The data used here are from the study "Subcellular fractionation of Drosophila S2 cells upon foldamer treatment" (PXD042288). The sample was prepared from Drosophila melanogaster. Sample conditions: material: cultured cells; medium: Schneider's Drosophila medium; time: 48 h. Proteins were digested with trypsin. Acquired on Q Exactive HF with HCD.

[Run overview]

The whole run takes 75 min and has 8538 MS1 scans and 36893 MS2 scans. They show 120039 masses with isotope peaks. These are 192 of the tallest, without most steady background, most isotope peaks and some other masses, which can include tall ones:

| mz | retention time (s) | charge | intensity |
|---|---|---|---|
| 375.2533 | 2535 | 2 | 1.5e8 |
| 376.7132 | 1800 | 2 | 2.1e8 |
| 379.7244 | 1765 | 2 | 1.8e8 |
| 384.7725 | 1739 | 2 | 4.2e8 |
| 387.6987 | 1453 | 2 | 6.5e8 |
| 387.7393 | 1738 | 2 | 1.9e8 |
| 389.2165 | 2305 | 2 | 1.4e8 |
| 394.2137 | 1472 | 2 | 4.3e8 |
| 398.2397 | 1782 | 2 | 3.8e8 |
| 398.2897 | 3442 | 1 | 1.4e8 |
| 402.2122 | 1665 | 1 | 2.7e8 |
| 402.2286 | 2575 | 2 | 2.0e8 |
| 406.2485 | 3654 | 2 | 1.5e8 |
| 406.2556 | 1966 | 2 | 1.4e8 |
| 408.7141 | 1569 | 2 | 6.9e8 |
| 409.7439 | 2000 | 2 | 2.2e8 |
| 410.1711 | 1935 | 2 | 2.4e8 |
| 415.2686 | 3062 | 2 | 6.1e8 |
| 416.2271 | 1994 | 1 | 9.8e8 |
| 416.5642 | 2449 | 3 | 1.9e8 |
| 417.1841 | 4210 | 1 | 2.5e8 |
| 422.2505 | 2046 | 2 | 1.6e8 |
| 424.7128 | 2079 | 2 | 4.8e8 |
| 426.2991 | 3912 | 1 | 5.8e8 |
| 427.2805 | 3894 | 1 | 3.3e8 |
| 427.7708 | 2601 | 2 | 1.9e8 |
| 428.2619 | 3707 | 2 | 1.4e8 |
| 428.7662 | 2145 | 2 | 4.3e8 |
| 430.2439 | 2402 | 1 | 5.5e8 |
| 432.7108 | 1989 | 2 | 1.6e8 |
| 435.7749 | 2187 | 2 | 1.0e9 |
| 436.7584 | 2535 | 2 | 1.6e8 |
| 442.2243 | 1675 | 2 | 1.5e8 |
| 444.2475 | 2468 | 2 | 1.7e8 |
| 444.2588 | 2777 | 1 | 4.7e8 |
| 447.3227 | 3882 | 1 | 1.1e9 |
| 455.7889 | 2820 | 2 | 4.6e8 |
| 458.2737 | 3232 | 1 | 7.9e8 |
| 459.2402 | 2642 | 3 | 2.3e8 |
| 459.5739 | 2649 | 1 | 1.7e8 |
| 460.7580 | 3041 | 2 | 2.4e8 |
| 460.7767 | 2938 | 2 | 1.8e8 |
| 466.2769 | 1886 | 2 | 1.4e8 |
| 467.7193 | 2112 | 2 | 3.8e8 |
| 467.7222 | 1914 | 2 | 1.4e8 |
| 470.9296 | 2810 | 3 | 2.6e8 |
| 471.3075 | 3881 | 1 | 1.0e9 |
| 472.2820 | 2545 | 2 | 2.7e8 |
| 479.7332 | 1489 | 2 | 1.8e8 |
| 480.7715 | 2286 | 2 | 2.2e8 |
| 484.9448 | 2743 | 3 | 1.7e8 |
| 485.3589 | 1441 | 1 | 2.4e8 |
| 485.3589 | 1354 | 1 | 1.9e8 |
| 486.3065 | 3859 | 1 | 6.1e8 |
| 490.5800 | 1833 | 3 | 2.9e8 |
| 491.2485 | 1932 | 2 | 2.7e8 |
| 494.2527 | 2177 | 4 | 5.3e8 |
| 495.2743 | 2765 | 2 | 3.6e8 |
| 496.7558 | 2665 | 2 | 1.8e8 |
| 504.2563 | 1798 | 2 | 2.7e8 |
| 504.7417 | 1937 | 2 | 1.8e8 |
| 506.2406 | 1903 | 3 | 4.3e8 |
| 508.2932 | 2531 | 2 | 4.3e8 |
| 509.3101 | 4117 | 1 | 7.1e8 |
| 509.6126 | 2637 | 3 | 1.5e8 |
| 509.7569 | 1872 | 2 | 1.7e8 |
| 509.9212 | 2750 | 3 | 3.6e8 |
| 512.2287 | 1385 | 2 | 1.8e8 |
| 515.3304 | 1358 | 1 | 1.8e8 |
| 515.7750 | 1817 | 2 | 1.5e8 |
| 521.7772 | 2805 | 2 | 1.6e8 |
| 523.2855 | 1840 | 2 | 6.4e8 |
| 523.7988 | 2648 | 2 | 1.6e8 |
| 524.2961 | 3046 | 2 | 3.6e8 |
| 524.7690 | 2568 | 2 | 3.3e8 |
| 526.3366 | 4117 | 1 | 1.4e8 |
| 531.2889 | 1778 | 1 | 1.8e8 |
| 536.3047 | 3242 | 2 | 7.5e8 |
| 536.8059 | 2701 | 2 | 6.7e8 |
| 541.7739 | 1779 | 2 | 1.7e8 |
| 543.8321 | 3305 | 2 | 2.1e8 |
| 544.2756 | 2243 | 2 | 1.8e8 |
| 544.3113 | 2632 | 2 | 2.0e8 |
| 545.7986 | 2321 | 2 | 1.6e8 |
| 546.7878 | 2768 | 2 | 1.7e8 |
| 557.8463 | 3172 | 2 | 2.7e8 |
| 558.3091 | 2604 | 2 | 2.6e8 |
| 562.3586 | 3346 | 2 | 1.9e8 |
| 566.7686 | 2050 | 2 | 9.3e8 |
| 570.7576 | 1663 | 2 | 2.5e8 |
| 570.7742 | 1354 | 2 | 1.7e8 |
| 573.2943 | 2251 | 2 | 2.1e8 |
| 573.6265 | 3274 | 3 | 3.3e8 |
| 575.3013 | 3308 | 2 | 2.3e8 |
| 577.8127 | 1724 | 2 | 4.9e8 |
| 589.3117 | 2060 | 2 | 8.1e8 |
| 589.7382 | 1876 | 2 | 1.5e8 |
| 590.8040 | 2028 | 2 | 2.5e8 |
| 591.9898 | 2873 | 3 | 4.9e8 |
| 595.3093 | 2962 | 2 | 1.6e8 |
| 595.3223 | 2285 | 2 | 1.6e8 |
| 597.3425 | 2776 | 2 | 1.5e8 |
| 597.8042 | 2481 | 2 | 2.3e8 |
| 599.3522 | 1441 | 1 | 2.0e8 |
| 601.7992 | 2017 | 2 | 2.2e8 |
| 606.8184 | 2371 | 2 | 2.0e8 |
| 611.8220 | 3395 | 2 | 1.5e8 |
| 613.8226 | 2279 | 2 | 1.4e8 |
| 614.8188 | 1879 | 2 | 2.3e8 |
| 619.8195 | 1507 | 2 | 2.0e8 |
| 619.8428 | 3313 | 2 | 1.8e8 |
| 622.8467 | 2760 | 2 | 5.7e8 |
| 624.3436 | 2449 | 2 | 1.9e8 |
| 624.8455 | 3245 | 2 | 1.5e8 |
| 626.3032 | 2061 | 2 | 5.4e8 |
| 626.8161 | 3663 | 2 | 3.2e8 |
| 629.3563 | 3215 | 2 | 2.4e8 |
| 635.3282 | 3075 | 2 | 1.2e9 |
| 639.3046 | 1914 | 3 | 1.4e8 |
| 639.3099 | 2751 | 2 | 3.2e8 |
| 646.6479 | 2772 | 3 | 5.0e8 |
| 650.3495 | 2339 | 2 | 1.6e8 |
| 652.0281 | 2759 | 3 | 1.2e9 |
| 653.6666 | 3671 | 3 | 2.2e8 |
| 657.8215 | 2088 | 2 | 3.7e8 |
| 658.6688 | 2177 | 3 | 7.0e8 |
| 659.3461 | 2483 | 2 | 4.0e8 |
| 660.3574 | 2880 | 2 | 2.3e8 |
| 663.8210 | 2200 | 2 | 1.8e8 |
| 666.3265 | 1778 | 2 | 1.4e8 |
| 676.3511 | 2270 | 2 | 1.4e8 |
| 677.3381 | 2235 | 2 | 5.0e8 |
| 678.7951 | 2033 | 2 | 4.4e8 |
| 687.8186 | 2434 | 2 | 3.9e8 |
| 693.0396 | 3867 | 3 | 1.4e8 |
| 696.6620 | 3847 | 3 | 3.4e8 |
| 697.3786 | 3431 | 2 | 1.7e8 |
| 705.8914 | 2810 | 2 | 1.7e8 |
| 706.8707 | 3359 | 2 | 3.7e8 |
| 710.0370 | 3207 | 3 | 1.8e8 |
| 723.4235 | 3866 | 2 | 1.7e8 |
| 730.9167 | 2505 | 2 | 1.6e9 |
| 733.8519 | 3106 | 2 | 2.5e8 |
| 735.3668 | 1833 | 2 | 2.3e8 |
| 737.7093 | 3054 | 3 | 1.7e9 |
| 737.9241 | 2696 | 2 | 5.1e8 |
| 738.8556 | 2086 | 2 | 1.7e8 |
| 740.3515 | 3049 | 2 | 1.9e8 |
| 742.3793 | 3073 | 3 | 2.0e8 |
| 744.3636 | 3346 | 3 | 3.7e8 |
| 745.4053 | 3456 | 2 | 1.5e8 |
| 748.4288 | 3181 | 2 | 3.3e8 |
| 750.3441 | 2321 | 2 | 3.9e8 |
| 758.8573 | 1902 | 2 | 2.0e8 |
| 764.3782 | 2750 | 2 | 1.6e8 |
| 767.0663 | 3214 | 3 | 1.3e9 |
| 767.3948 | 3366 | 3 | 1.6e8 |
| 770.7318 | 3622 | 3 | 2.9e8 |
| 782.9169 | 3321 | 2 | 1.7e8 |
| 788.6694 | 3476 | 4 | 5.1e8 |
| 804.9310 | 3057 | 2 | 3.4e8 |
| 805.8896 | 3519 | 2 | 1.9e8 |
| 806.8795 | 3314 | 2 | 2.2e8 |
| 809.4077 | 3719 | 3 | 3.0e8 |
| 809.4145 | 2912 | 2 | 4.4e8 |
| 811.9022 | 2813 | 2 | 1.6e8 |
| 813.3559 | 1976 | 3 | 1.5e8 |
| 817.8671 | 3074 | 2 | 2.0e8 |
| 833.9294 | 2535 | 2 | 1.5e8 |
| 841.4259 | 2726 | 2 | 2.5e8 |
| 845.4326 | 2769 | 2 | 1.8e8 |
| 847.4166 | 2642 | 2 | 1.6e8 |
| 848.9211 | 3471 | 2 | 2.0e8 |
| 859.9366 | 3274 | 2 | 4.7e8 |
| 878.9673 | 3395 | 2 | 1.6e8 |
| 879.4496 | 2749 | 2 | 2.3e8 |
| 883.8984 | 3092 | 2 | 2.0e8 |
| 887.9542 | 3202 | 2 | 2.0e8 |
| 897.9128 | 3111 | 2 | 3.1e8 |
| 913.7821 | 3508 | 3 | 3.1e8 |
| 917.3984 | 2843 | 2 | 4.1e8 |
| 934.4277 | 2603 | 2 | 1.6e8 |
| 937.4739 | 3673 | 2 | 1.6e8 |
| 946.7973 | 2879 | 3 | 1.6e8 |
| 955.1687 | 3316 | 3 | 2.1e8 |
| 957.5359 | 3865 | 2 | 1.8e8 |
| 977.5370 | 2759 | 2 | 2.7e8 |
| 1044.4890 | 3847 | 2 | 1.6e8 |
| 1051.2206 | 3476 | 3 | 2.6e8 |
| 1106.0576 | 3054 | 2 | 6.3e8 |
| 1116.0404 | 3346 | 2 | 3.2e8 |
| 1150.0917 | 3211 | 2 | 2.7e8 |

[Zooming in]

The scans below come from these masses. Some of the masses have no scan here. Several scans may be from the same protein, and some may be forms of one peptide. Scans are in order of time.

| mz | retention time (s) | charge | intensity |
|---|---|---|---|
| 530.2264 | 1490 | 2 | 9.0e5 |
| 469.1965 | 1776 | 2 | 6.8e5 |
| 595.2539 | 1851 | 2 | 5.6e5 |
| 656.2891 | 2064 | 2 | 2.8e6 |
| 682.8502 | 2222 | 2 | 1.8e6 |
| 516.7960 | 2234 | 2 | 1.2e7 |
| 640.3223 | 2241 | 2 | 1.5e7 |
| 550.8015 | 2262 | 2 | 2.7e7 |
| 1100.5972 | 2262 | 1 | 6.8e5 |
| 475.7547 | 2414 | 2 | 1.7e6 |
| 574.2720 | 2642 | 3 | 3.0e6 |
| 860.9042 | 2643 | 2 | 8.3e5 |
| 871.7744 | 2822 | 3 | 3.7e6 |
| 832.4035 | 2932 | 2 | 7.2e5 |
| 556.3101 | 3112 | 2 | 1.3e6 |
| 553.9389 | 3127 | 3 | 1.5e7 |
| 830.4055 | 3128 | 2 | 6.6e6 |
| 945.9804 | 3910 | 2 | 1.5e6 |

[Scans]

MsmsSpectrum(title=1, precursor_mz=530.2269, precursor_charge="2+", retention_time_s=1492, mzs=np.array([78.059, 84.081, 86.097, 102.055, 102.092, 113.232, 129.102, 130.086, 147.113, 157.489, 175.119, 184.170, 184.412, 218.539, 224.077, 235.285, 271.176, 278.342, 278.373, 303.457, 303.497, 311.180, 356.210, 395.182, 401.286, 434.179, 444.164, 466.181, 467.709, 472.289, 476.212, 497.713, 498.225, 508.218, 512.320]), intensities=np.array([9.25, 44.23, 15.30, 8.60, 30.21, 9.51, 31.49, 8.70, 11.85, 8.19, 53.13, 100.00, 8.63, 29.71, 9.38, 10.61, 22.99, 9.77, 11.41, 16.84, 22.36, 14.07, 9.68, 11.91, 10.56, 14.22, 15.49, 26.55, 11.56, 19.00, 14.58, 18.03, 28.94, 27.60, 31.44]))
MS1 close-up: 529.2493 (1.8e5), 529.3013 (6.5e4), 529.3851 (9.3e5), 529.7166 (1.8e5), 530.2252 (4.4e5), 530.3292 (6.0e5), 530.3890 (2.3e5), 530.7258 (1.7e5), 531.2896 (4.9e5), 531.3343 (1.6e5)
Candidates, best first: no reliable match

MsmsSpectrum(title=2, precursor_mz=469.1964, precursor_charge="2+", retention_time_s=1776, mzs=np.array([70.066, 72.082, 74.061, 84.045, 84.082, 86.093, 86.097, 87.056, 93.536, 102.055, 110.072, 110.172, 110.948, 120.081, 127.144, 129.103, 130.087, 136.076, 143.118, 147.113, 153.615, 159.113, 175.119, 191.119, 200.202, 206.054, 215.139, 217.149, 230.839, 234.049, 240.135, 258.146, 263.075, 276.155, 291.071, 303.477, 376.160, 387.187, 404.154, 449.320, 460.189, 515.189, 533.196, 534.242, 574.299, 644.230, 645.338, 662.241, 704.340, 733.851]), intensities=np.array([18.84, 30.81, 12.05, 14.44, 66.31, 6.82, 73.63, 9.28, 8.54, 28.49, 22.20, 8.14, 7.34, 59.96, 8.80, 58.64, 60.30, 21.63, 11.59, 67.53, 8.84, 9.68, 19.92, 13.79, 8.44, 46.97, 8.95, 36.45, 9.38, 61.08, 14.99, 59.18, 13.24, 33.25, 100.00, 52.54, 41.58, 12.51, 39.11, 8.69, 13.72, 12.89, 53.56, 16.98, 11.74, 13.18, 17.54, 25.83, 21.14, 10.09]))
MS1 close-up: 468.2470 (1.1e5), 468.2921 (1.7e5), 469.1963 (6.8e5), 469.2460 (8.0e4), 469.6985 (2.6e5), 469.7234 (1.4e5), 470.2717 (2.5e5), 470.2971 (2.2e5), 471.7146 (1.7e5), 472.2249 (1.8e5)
Candidates, best first: no peptide assigned

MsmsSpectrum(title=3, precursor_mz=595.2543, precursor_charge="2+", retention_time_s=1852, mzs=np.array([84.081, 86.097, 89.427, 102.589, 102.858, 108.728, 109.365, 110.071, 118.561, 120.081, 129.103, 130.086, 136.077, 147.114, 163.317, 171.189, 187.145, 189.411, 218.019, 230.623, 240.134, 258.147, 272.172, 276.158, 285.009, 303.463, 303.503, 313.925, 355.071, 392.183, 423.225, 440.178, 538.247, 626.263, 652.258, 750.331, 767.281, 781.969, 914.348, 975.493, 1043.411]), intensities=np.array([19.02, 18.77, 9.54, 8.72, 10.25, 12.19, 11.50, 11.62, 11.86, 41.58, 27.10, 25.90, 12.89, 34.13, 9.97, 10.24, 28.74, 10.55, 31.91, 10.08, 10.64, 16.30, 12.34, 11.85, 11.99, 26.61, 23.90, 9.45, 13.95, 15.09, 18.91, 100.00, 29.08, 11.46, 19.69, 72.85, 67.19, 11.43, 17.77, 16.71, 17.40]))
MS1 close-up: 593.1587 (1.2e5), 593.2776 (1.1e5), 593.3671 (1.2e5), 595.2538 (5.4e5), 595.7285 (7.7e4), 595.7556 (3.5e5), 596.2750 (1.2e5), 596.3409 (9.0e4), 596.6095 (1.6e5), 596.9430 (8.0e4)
Candidates, best first: none found

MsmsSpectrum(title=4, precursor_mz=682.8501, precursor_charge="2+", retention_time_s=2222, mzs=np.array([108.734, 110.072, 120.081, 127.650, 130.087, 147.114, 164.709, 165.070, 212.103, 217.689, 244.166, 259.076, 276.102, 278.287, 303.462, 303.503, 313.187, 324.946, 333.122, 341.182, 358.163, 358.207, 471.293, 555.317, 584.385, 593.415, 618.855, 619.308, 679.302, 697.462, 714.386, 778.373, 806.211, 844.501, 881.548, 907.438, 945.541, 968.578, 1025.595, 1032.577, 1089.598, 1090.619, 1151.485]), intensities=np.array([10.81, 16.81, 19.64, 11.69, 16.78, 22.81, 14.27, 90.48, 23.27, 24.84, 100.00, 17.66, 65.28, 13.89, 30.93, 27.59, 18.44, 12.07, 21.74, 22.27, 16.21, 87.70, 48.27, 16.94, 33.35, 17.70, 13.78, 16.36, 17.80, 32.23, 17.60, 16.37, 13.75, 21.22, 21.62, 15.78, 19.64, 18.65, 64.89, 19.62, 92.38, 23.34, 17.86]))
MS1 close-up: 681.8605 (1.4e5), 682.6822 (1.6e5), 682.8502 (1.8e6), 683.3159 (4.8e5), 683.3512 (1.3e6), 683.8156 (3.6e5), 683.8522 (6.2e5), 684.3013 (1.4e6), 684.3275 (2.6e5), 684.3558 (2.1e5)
Candidates, best first: {"M[Oxidation]QGSTM[Oxidation]LIINPK": "99%"}
Protein: GH19585p (BcDNA:GH19585, Q7JWR4)
Annotated peaks:
m/z 147.11: y1
m/z 244.17: y2
m/z 358.21: y3
m/z 471.29: y4
m/z 584.39: y5
m/z 697.46: y6
m/z 844.50: y7
m/z 945.54: y8
m/z 1032.58: y9
m/z 1089.60: y10
m/z 276.10: b2
m/z 333.12: b3
m/z 130.09: y1-NH3
m/z 341.18: y3-NH3
m/z 881.55: y8-CH4SO
m/z 968.58: y9-CH4SO
m/z 1025.60: y10-CH4SO
m/z 212.10: b2-CH4SO
m/z 259.08: b2-NH3

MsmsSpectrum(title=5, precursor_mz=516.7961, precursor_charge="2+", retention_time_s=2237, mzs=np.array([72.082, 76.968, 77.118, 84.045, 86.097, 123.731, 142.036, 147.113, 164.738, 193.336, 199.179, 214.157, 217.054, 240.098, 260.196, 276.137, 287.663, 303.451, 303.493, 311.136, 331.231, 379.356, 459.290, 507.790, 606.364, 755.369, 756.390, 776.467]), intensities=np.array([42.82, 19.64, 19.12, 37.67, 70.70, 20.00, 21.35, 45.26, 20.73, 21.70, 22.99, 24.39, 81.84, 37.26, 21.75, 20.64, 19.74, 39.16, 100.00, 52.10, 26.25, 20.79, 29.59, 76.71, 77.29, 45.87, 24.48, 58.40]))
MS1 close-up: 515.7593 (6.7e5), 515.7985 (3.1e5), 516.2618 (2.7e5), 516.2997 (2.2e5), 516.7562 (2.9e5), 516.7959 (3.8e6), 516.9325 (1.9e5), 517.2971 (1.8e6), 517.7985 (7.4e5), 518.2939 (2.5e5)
Candidates, best first: {"QQAVFQAIK": "99%"}
Protein: CG9273-PA (CG9273, C0MJ04)
Annotated peaks:
m/z 147.11: y1
m/z 260.20: y2
m/z 331.23: y3
m/z 459.29: y4
m/z 606.36: y5
m/z 776.47: y7
m/z 240.10: b2-NH3
m/z 311.14: b3-NH3
m/z 755.37: b7-H2O
m/z 507.79: precursor-H2O^2+
m/z 72.08: imm(V)
m/z 84.05: imm(Q-NH3)
m/z 86.10: imm(L/I)

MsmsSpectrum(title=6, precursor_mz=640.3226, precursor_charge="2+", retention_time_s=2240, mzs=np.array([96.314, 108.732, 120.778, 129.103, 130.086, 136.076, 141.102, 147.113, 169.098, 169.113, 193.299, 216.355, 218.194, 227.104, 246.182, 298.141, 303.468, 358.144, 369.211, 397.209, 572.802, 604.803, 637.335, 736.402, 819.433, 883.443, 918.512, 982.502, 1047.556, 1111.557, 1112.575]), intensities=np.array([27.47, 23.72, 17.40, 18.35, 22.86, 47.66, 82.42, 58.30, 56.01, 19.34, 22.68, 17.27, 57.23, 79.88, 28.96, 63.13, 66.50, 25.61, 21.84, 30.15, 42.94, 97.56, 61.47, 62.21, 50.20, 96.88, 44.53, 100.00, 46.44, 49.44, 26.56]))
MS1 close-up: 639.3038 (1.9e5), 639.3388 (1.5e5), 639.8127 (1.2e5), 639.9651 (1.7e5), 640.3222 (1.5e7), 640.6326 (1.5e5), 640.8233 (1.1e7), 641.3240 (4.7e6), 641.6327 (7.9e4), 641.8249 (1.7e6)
Candidates, best first: {"APEVM[Oxidation]VNNYVK": "99%"}
Protein: CG9273-PA (CG9273, C0MJ04)
Annotated peaks:
m/z 147.11: y1
m/z 246.18: y2
m/z 637.34: y5
m/z 736.40: y6
m/z 883.44: y7
m/z 982.50: y8
m/z 1111.56: y9
m/z 604.80: y10^2+
m/z 169.10: b2
m/z 298.14: b3
m/z 397.21: b4
m/z 129.10: y1-H2O
m/z 130.09: y1-NH3
m/z 918.51: y8-CH4SO
m/z 1047.56: y9-CH4SO
m/z 572.80: y10-CH4SO^2+
m/z 141.10: a2
m/z 227.10: int(PE)
m/z 136.08: imm(Y)

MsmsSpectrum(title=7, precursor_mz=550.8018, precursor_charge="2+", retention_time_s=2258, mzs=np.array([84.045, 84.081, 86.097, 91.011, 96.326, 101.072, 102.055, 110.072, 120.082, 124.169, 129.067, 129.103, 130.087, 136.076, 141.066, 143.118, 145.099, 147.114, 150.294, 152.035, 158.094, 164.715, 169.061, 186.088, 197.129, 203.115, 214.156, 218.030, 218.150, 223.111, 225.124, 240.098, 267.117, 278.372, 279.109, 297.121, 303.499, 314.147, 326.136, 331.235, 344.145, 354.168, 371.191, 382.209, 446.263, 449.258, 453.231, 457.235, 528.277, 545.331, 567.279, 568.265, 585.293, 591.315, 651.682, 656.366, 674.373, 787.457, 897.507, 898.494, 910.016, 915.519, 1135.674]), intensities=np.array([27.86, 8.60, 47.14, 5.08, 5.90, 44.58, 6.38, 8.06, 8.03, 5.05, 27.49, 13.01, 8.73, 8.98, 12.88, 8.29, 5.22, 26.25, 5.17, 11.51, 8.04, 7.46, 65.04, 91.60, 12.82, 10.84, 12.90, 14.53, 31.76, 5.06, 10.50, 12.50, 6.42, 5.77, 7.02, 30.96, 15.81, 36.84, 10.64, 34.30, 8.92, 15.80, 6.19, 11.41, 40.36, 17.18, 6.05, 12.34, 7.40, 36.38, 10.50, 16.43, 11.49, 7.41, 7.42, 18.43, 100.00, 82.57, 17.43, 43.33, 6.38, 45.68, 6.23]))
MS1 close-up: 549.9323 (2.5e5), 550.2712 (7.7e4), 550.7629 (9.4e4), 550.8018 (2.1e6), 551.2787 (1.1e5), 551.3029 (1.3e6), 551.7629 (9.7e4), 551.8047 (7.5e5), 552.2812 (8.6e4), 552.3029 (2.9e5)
Candidates, best first: {"GQQIEVDLAK": "99%"}
Protein: Isoform B of A-kinase anchor protein 200 (Akap200, Q9VLL3-2) (or a close relative)
Annotated peaks:
m/z 147.11: y1
m/z 218.15: y2
m/z 331.24: y3
m/z 446.26: y4
m/z 545.33: y5
m/z 674.37: y6
m/z 787.46: y7
m/z 915.52: y8
m/z 186.09: b2
m/z 314.15: b3
m/z 129.10: y1-H2O
m/z 130.09: y1-NH3
m/z 656.37: y6-H2O
m/z 897.51: y8-H2O
m/z 898.49: y8-NH3
m/z 449.26: y8-H2O^2+
m/z 169.06: b2-NH3
m/z 297.12: b3-NH3
m/z 158.09: a2
m/z 326.14: int(EVD-H2O)
m/z 344.15: int(EVD)
m/z 371.19: int(QIE)
m/z 84.05: imm(E-H2O)
m/z 84.08: imm(K-NH3)
m/z 86.10: imm(L/I)
m/z 101.07: imm(Q)
m/z 102.06: imm(E)

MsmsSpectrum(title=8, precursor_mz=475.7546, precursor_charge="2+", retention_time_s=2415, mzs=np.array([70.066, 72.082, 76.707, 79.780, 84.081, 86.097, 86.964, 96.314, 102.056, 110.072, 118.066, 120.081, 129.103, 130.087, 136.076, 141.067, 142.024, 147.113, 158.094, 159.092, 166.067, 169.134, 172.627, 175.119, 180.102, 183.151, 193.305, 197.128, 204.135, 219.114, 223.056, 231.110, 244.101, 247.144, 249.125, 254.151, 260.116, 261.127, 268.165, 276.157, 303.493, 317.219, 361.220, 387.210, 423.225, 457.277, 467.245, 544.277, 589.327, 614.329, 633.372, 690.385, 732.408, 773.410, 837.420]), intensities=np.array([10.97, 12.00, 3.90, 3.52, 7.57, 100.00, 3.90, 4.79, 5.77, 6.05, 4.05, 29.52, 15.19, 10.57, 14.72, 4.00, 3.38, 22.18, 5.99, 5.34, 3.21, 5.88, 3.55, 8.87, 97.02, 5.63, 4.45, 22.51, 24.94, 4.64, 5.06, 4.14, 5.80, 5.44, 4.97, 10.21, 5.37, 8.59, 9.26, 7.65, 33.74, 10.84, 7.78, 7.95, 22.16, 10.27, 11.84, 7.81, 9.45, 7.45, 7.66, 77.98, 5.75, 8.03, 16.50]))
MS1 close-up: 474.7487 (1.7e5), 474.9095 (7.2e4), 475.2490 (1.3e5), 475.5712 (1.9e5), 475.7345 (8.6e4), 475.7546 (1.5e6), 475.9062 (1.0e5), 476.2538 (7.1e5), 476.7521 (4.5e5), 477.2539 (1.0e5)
Candidates, best first: {"LM[Oxidation]GPLFEK": "99%"}
Protein: GH19585p (BcDNA:GH19585, Q7JWR4)
Annotated peaks:
m/z 147.11: y1
m/z 276.16: y2
m/z 423.23: y3
m/z 690.39: y6
m/z 837.42: y7
m/z 261.13: b2
m/z 129.10: y1-H2O
m/z 130.09: y1-NH3
m/z 197.13: b2-CH4SO
m/z 254.15: b3-CH4SO
m/z 467.25: precursor-NH3^2+
m/z 268.17: int(GPL)
m/z 70.07: imm(P)
m/z 84.08: imm(K-NH3)
m/z 86.10: imm(L/I)
m/z 102.06: imm(E)
m/z 120.08: imm(F)

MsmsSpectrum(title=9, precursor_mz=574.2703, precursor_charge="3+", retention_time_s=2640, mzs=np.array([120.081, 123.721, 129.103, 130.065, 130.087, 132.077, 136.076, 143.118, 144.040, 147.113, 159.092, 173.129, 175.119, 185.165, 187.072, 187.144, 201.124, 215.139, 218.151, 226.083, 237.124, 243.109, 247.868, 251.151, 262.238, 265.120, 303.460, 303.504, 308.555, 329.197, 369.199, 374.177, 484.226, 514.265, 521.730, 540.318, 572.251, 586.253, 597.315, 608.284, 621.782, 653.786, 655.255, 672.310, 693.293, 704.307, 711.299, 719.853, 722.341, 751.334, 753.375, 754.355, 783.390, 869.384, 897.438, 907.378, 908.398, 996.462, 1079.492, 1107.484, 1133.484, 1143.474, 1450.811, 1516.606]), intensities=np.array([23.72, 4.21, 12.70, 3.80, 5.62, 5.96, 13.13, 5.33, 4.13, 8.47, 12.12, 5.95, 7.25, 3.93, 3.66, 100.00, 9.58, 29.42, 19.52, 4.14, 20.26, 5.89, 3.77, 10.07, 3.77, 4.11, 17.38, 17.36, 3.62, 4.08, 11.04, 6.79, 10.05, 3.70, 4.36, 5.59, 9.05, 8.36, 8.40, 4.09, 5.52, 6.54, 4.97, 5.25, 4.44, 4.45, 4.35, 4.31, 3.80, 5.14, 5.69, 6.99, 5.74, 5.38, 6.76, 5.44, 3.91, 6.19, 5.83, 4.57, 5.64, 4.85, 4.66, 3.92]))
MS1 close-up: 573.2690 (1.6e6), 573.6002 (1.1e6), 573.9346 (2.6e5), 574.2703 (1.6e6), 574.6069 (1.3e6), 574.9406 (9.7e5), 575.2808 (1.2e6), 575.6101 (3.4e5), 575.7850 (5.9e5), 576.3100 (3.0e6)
Candidates, best first: {"TLVTYM[Oxidation]QDHLEHFA": "99%"}
Protein: GH19585p (BcDNA:GH19585, Q7JWR4)
Annotated peaks:
m/z 237.12: y2
m/z 374.18: y3
m/z 753.38: y6
m/z 996.46: y8
m/z 1143.47: y9
m/z 572.25: y9^2+
m/z 653.79: y10^2+
m/z 704.31: y11^2+
m/z 215.14: b2
m/z 243.11: y4-H2O^2+
m/z 1079.49: y9-CH4SO
m/z 621.78: y10-CH4SO^2+
m/z 672.31: y11-CH4SO^2+
m/z 187.14: a2
m/z 173.13: int(VT-CO)
m/z 201.12: int(VT)
m/z 251.15: int(HL)
m/z 265.12: int(TY)
m/z 120.08: imm(F)
m/z 136.08: imm(Y)

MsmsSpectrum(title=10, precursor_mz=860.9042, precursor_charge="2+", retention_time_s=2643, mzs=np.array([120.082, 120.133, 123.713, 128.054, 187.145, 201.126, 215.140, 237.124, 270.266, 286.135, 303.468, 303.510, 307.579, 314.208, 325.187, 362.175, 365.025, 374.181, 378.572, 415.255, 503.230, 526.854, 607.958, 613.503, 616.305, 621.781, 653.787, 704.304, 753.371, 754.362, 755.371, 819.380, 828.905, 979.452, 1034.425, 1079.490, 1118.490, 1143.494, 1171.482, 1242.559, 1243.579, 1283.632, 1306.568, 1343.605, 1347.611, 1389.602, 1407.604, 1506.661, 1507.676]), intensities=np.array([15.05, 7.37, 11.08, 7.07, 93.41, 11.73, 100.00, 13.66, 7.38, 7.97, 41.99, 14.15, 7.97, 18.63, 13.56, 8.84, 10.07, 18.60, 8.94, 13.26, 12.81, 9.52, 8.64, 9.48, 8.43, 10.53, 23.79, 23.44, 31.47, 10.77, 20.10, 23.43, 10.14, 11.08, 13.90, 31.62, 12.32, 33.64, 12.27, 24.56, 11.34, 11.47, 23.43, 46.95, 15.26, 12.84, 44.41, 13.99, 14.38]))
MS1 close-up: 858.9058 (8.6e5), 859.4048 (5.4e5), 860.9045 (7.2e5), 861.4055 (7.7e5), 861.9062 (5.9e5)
The same neutral mass as scan 9, at another charge and at about the same time. The peaks in common include that scan's b2, y2, y3, y6, y9, y10^2+ and y11^2+.
Candidates, best first: {"TLVTYM[Oxidation]QDHLEHFA": "99%"}
Protein: GH19585p (BcDNA:GH19585, Q7JWR4)
Annotated peaks:
m/z 237.12: y2
m/z 374.18: y3
m/z 503.23: y4
m/z 616.31: y5
m/z 753.37: y6
m/z 1143.49: y9
m/z 1306.57: y10
m/z 653.79: y10^2+
m/z 1407.60: y11
m/z 704.30: y11^2+
m/z 1506.66: y12
m/z 215.14: b2
m/z 314.21: b3
m/z 415.26: b4
m/z 1347.61: b11
m/z 1079.49: y9-CH4SO
m/z 1242.56: y10-CH4SO
m/z 621.78: y10-CH4SO^2+
m/z 1343.61: y11-CH4SO
m/z 1389.60: y11-H2O
m/z 1283.63: b11-CH4SO
m/z 187.15: a2
m/z 828.91: precursor-CH4SO^2+
m/z 201.13: int(VT)
m/z 120.08: imm(F)
m/z 1507.68: y12 isotope

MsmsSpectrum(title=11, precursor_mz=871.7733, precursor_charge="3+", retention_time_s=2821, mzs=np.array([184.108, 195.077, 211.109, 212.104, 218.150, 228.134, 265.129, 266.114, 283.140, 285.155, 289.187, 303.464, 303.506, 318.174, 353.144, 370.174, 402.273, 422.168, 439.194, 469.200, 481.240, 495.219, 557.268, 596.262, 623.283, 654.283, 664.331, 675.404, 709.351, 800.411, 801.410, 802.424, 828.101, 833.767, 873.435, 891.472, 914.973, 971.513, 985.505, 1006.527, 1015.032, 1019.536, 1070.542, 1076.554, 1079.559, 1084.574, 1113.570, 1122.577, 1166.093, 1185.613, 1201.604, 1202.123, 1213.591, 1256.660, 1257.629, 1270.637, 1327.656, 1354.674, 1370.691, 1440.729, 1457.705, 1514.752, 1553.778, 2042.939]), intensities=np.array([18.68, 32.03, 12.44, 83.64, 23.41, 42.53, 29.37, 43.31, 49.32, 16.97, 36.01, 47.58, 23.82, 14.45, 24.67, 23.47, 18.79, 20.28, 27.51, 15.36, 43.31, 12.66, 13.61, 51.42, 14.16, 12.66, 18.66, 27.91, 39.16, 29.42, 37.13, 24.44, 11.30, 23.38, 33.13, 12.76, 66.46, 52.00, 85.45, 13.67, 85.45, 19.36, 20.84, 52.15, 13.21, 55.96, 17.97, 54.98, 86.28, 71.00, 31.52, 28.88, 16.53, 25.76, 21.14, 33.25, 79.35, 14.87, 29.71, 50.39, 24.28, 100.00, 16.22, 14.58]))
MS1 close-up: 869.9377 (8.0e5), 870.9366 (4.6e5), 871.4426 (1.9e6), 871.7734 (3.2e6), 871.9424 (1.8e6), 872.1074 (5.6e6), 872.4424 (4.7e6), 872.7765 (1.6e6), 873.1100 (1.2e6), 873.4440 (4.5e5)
Candidates, best first: {"NPASSQSLSSTILGGHGQTDSSVLAAK": "99%"}
Protein: GH19585p (BcDNA:GH19585, Q7JWR4)
Annotated peaks:
m/z 218.15: y2
m/z 289.19: y3
m/z 402.27: y4
m/z 675.40: y7
m/z 891.47: y9
m/z 1019.54: y10
m/z 1076.55: y11
m/z 1270.64: y13
m/z 1327.66: y14
m/z 664.33: y14^2+
m/z 1440.73: y15
m/z 914.97: y19^2+
m/z 971.51: y20^2+
m/z 1015.03: y21^2+
m/z 1122.58: y23^2+
m/z 1166.09: y24^2+
m/z 1201.60: y25^2+
m/z 801.41: y25^3+
m/z 212.10: b2
m/z 283.14: b3
m/z 370.17: b4
m/z 1006.53: y21-NH3^2+
m/z 1070.54: y22-NH3^2+
m/z 1113.57: y23-H2O^2+
m/z 195.08: b2-NH3
m/z 265.13: b3-H2O
m/z 266.11: b3-NH3
m/z 353.14: b4-NH3
m/z 439.19: b5-H2O
m/z 654.28: b7-H2O
m/z 184.11: a2
m/z 228.13: int(LGG)

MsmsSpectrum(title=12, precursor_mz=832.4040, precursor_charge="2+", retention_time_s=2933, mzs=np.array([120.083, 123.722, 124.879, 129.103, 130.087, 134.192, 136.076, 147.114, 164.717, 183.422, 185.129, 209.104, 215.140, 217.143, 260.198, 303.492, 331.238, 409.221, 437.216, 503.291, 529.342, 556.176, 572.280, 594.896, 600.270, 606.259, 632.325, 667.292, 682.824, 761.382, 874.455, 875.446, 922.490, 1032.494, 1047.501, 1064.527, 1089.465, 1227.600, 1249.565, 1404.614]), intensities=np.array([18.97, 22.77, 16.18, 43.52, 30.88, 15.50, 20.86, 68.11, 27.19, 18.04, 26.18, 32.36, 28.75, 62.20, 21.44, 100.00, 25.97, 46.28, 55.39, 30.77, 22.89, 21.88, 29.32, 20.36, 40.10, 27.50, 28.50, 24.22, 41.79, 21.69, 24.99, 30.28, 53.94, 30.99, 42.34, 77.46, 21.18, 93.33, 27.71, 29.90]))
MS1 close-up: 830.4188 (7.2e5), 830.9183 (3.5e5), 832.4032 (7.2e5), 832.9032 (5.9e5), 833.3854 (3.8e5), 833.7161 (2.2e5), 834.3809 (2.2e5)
Candidates, best first: {"IDAHYW[Trp->Kynurenin]LEEGDALK": "90%"}
Protein: CG9273-PA (CG9273, C0MJ04)
Annotated peaks:
m/z 147.11: y1
m/z 260.20: y2
m/z 331.24: y3
m/z 503.29: y5
m/z 632.33: y6
m/z 761.38: y7
m/z 874.46: y8
m/z 1064.53: y9
m/z 1227.60: y10
m/z 682.82: y11^2+
m/z 437.22: b4
m/z 600.27: b5
m/z 1032.49: b8
m/z 667.29: b11^2+
m/z 1404.61: b12
m/z 129.10: y1-H2O
m/z 130.09: y1-NH3
m/z 1047.50: y9-NH3
m/z 409.22: a4
m/z 185.13: int(AL)
m/z 209.10: int(AH)
m/z 136.08: imm(Y)

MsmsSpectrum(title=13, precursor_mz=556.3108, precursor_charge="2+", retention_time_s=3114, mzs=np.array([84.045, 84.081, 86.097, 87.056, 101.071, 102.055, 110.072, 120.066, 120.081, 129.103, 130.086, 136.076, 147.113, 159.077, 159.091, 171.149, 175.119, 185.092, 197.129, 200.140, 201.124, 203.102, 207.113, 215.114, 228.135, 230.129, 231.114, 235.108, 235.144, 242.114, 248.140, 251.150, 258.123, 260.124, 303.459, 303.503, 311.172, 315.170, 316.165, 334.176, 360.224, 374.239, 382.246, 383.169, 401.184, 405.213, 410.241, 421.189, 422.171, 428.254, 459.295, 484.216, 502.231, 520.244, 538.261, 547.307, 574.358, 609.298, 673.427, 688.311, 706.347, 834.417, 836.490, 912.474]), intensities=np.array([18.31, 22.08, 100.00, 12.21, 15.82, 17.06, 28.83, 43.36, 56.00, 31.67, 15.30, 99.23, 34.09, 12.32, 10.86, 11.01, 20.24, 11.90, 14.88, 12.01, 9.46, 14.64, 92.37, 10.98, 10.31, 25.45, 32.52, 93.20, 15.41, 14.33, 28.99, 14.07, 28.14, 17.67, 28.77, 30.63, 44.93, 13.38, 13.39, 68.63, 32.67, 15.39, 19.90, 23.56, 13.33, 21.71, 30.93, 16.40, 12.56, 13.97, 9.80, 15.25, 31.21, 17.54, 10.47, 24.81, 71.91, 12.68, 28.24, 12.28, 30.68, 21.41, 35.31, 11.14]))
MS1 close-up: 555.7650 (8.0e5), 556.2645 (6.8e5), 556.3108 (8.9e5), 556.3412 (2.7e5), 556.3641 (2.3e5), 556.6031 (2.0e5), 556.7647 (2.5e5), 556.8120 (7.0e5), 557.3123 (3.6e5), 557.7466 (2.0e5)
Candidates, best first: {"QFYVSLNLK": "99%"}
Protein: GH19585p (BcDNA:GH19585, Q7JWR4)
Annotated peaks:
m/z 147.11: y1
m/z 374.24: y3
m/z 574.36: y5
m/z 673.43: y6
m/z 836.49: y7
m/z 538.26: b4
m/z 129.10: y1-H2O
m/z 130.09: y1-NH3
m/z 410.24: y7-NH3^2+
m/z 258.12: b2-H2O
m/z 421.19: b3-H2O
m/z 422.17: b3-NH3
m/z 834.42: b7-H2O
m/z 101.07: a1
m/z 248.14: a2
m/z 547.31: precursor-H2O^2+
m/z 428.25: int(SLNL)
m/z 84.05: imm(Q-NH3)
m/z 84.08: imm(K-NH3)
m/z 86.10: imm(L/I)
m/z 87.06: imm(N)
m/z 120.08: imm(F)
m/z 136.08: imm(Y)

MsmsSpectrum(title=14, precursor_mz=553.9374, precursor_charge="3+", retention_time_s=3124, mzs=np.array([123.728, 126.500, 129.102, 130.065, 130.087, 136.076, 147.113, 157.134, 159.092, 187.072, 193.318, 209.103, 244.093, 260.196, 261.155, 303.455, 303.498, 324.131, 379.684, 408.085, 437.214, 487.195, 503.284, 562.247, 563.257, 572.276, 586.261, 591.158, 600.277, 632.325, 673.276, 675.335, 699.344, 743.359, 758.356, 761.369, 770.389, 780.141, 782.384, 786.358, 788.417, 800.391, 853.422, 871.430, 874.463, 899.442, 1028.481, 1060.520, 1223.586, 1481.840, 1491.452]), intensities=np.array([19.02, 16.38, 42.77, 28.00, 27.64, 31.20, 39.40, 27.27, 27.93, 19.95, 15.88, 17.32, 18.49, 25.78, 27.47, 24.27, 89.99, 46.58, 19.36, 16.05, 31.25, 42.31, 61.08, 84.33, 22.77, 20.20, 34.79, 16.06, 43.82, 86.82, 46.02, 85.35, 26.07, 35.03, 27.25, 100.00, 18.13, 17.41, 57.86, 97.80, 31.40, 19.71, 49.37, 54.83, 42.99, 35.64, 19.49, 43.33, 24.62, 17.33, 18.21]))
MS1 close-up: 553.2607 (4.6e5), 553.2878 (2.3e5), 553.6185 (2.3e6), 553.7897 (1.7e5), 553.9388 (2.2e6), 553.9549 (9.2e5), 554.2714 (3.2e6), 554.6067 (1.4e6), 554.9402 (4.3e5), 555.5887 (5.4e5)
Against scan 12, this peptide measures about 4.00 Da lighter. Recurring here: that scan's b4, b5, y1, y2, y5, y6, y7 and y8. Moved by the same mass: that scan's b8 to 1028.48, y9 to 1060.52, y10 to 1223.59.
Candidates, best first: {"IDAHYWLEEGDALK": "99%"}
Protein: CG9273-PA (CG9273, C0MJ04)
Annotated peaks:
m/z 147.11: y1
m/z 260.20: y2
m/z 503.28: y5
m/z 632.33: y6
m/z 761.37: y7
m/z 874.46: y8
m/z 1060.52: y9
m/z 1223.59: y10
m/z 437.21: b4
m/z 600.28: b5
m/z 786.36: b6
m/z 899.44: b7
m/z 1028.48: b8
m/z 129.10: y1-H2O
m/z 130.09: y1-NH3
m/z 743.36: y7-H2O
m/z 187.07: int(DA)
m/z 209.10: int(AH)
m/z 244.09: int(GDA)
m/z 324.13: int(DAH)
m/z 487.20: int(DAHY)
m/z 136.08: imm(Y)
m/z 159.09: imm(W)
Probably mixed in: FHTEALTALLADDNK/3 at m/z 553.62, with y2 261.16, y5 562.25, b5 586.26, y6 675.34, b6 699.34, y7 788.42, b7 800.39, b8 871.43

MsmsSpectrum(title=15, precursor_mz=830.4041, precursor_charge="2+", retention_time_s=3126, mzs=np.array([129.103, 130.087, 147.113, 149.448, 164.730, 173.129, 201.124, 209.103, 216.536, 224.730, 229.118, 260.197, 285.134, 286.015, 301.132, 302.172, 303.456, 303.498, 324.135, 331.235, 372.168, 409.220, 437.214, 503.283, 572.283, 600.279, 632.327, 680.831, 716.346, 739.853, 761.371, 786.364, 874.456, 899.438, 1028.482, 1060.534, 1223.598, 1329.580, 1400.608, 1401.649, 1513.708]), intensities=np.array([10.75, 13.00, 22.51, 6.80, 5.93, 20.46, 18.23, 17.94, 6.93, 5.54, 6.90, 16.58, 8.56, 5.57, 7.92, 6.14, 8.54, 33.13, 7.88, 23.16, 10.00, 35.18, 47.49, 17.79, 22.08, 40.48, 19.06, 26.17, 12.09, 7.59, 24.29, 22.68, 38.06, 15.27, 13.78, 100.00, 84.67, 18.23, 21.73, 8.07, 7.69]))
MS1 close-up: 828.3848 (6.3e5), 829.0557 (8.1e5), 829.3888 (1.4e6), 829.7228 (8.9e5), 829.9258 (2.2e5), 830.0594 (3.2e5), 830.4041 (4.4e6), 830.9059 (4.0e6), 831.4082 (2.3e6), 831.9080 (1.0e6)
Same neutral mass as scan 14, at another charge and at about the same time. The peaks in common include that scan's y1, y2, y5, y6, y7, y8, y9 and y10.
Candidates, best first: {"IDAHYWLEEGDALK": "99%"}
Protein: CG9273-PA (CG9273, C0MJ04)
Annotated peaks:
m/z 147.11: y1
m/z 260.20: y2
m/z 331.24: y3
m/z 503.28: y5
m/z 632.33: y6
m/z 761.37: y7
m/z 874.46: y8
m/z 1060.53: y9
m/z 1223.60: y10
m/z 680.83: y11^2+
m/z 716.35: y12^2+
m/z 229.12: b2
m/z 437.21: b4
m/z 600.28: b5
m/z 786.36: b6
m/z 899.44: b7
m/z 1028.48: b8
m/z 1329.58: b11
m/z 1400.61: b12
m/z 1513.71: b13
m/z 129.10: y1-H2O
m/z 130.09: y1-NH3
m/z 201.12: a2
m/z 409.22: a4
m/z 572.28: a5
m/z 209.10: int(AH)
m/z 301.13: int(HY)
m/z 372.17: int(AHY)

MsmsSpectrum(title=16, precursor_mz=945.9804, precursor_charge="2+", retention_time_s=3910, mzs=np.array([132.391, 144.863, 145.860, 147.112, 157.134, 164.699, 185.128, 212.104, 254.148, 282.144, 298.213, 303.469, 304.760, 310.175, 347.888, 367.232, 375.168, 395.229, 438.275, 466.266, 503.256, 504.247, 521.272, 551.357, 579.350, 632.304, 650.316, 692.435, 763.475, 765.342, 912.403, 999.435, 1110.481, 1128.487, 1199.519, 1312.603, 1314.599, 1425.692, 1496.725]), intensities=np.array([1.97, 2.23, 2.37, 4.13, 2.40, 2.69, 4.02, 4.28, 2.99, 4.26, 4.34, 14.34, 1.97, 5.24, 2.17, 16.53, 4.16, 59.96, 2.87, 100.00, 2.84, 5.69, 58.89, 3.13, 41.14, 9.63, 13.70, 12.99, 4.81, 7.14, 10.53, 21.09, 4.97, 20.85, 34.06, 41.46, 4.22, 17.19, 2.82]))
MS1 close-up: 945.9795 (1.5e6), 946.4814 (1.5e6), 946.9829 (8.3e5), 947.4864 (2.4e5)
Candidates, best first: unknown

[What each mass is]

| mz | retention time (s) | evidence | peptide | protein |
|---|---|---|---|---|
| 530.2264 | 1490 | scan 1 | unknown | - |
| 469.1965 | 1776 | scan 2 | unknown | - |
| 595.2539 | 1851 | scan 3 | unknown | - |
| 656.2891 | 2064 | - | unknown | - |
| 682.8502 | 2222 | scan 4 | M[Oxidation]QGSTM[Oxidation]LIINPK | GH19585p (Q7JWR4) |
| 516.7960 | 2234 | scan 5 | QQAVFQAIK | CG9273-PA (C0MJ04) |
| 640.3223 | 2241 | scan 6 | APEVM[Oxidation]VNNYVK | CG9273-PA (C0MJ04) |
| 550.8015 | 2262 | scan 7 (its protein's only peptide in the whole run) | GQQIEVDLAK | Akap200 (or a close relative) (rests on one peptide) |
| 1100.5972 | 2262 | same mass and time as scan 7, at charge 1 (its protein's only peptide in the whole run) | GQQIEVDLAK | Akap200 (or a close relative) (rests on one peptide) |
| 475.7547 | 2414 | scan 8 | LM[Oxidation]GPLFEK | GH19585p (Q7JWR4) |
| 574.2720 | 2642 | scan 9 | TLVTYM[Oxidation]QDHLEHFA | GH19585p (Q7JWR4) |
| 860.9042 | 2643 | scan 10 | TLVTYM[Oxidation]QDHLEHFA | GH19585p (Q7JWR4) |
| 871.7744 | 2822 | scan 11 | NPASSQSLSSTILGGHGQTDSSVLAAK | GH19585p (Q7JWR4) |
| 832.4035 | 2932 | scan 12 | IDAHYW[Trp->Kynurenin]LEEGDALK | CG9273-PA (C0MJ04) |
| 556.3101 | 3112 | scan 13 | QFYVSLNLK | GH19585p (Q7JWR4) |
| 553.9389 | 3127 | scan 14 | IDAHYWLEEGDALK | CG9273-PA (C0MJ04) |
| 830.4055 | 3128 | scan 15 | IDAHYWLEEGDALK | CG9273-PA (C0MJ04) |
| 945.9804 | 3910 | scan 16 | unknown | - |

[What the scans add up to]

- Scans 4, 8, 9, 10, 11 and 13: 5 peptides of GH19585p (BcDNA:GH19585, Q7JWR4). These scans cover residues 38-49, 65-91, 99-107 and 111-132 of its 132 residues.
- Scans 5, 6, 12, 14 and 15: 3 peptides of CG9273-PA (CG9273, C0MJ04). These scans cover residues 80-104 and 187-195 of its 246 residues.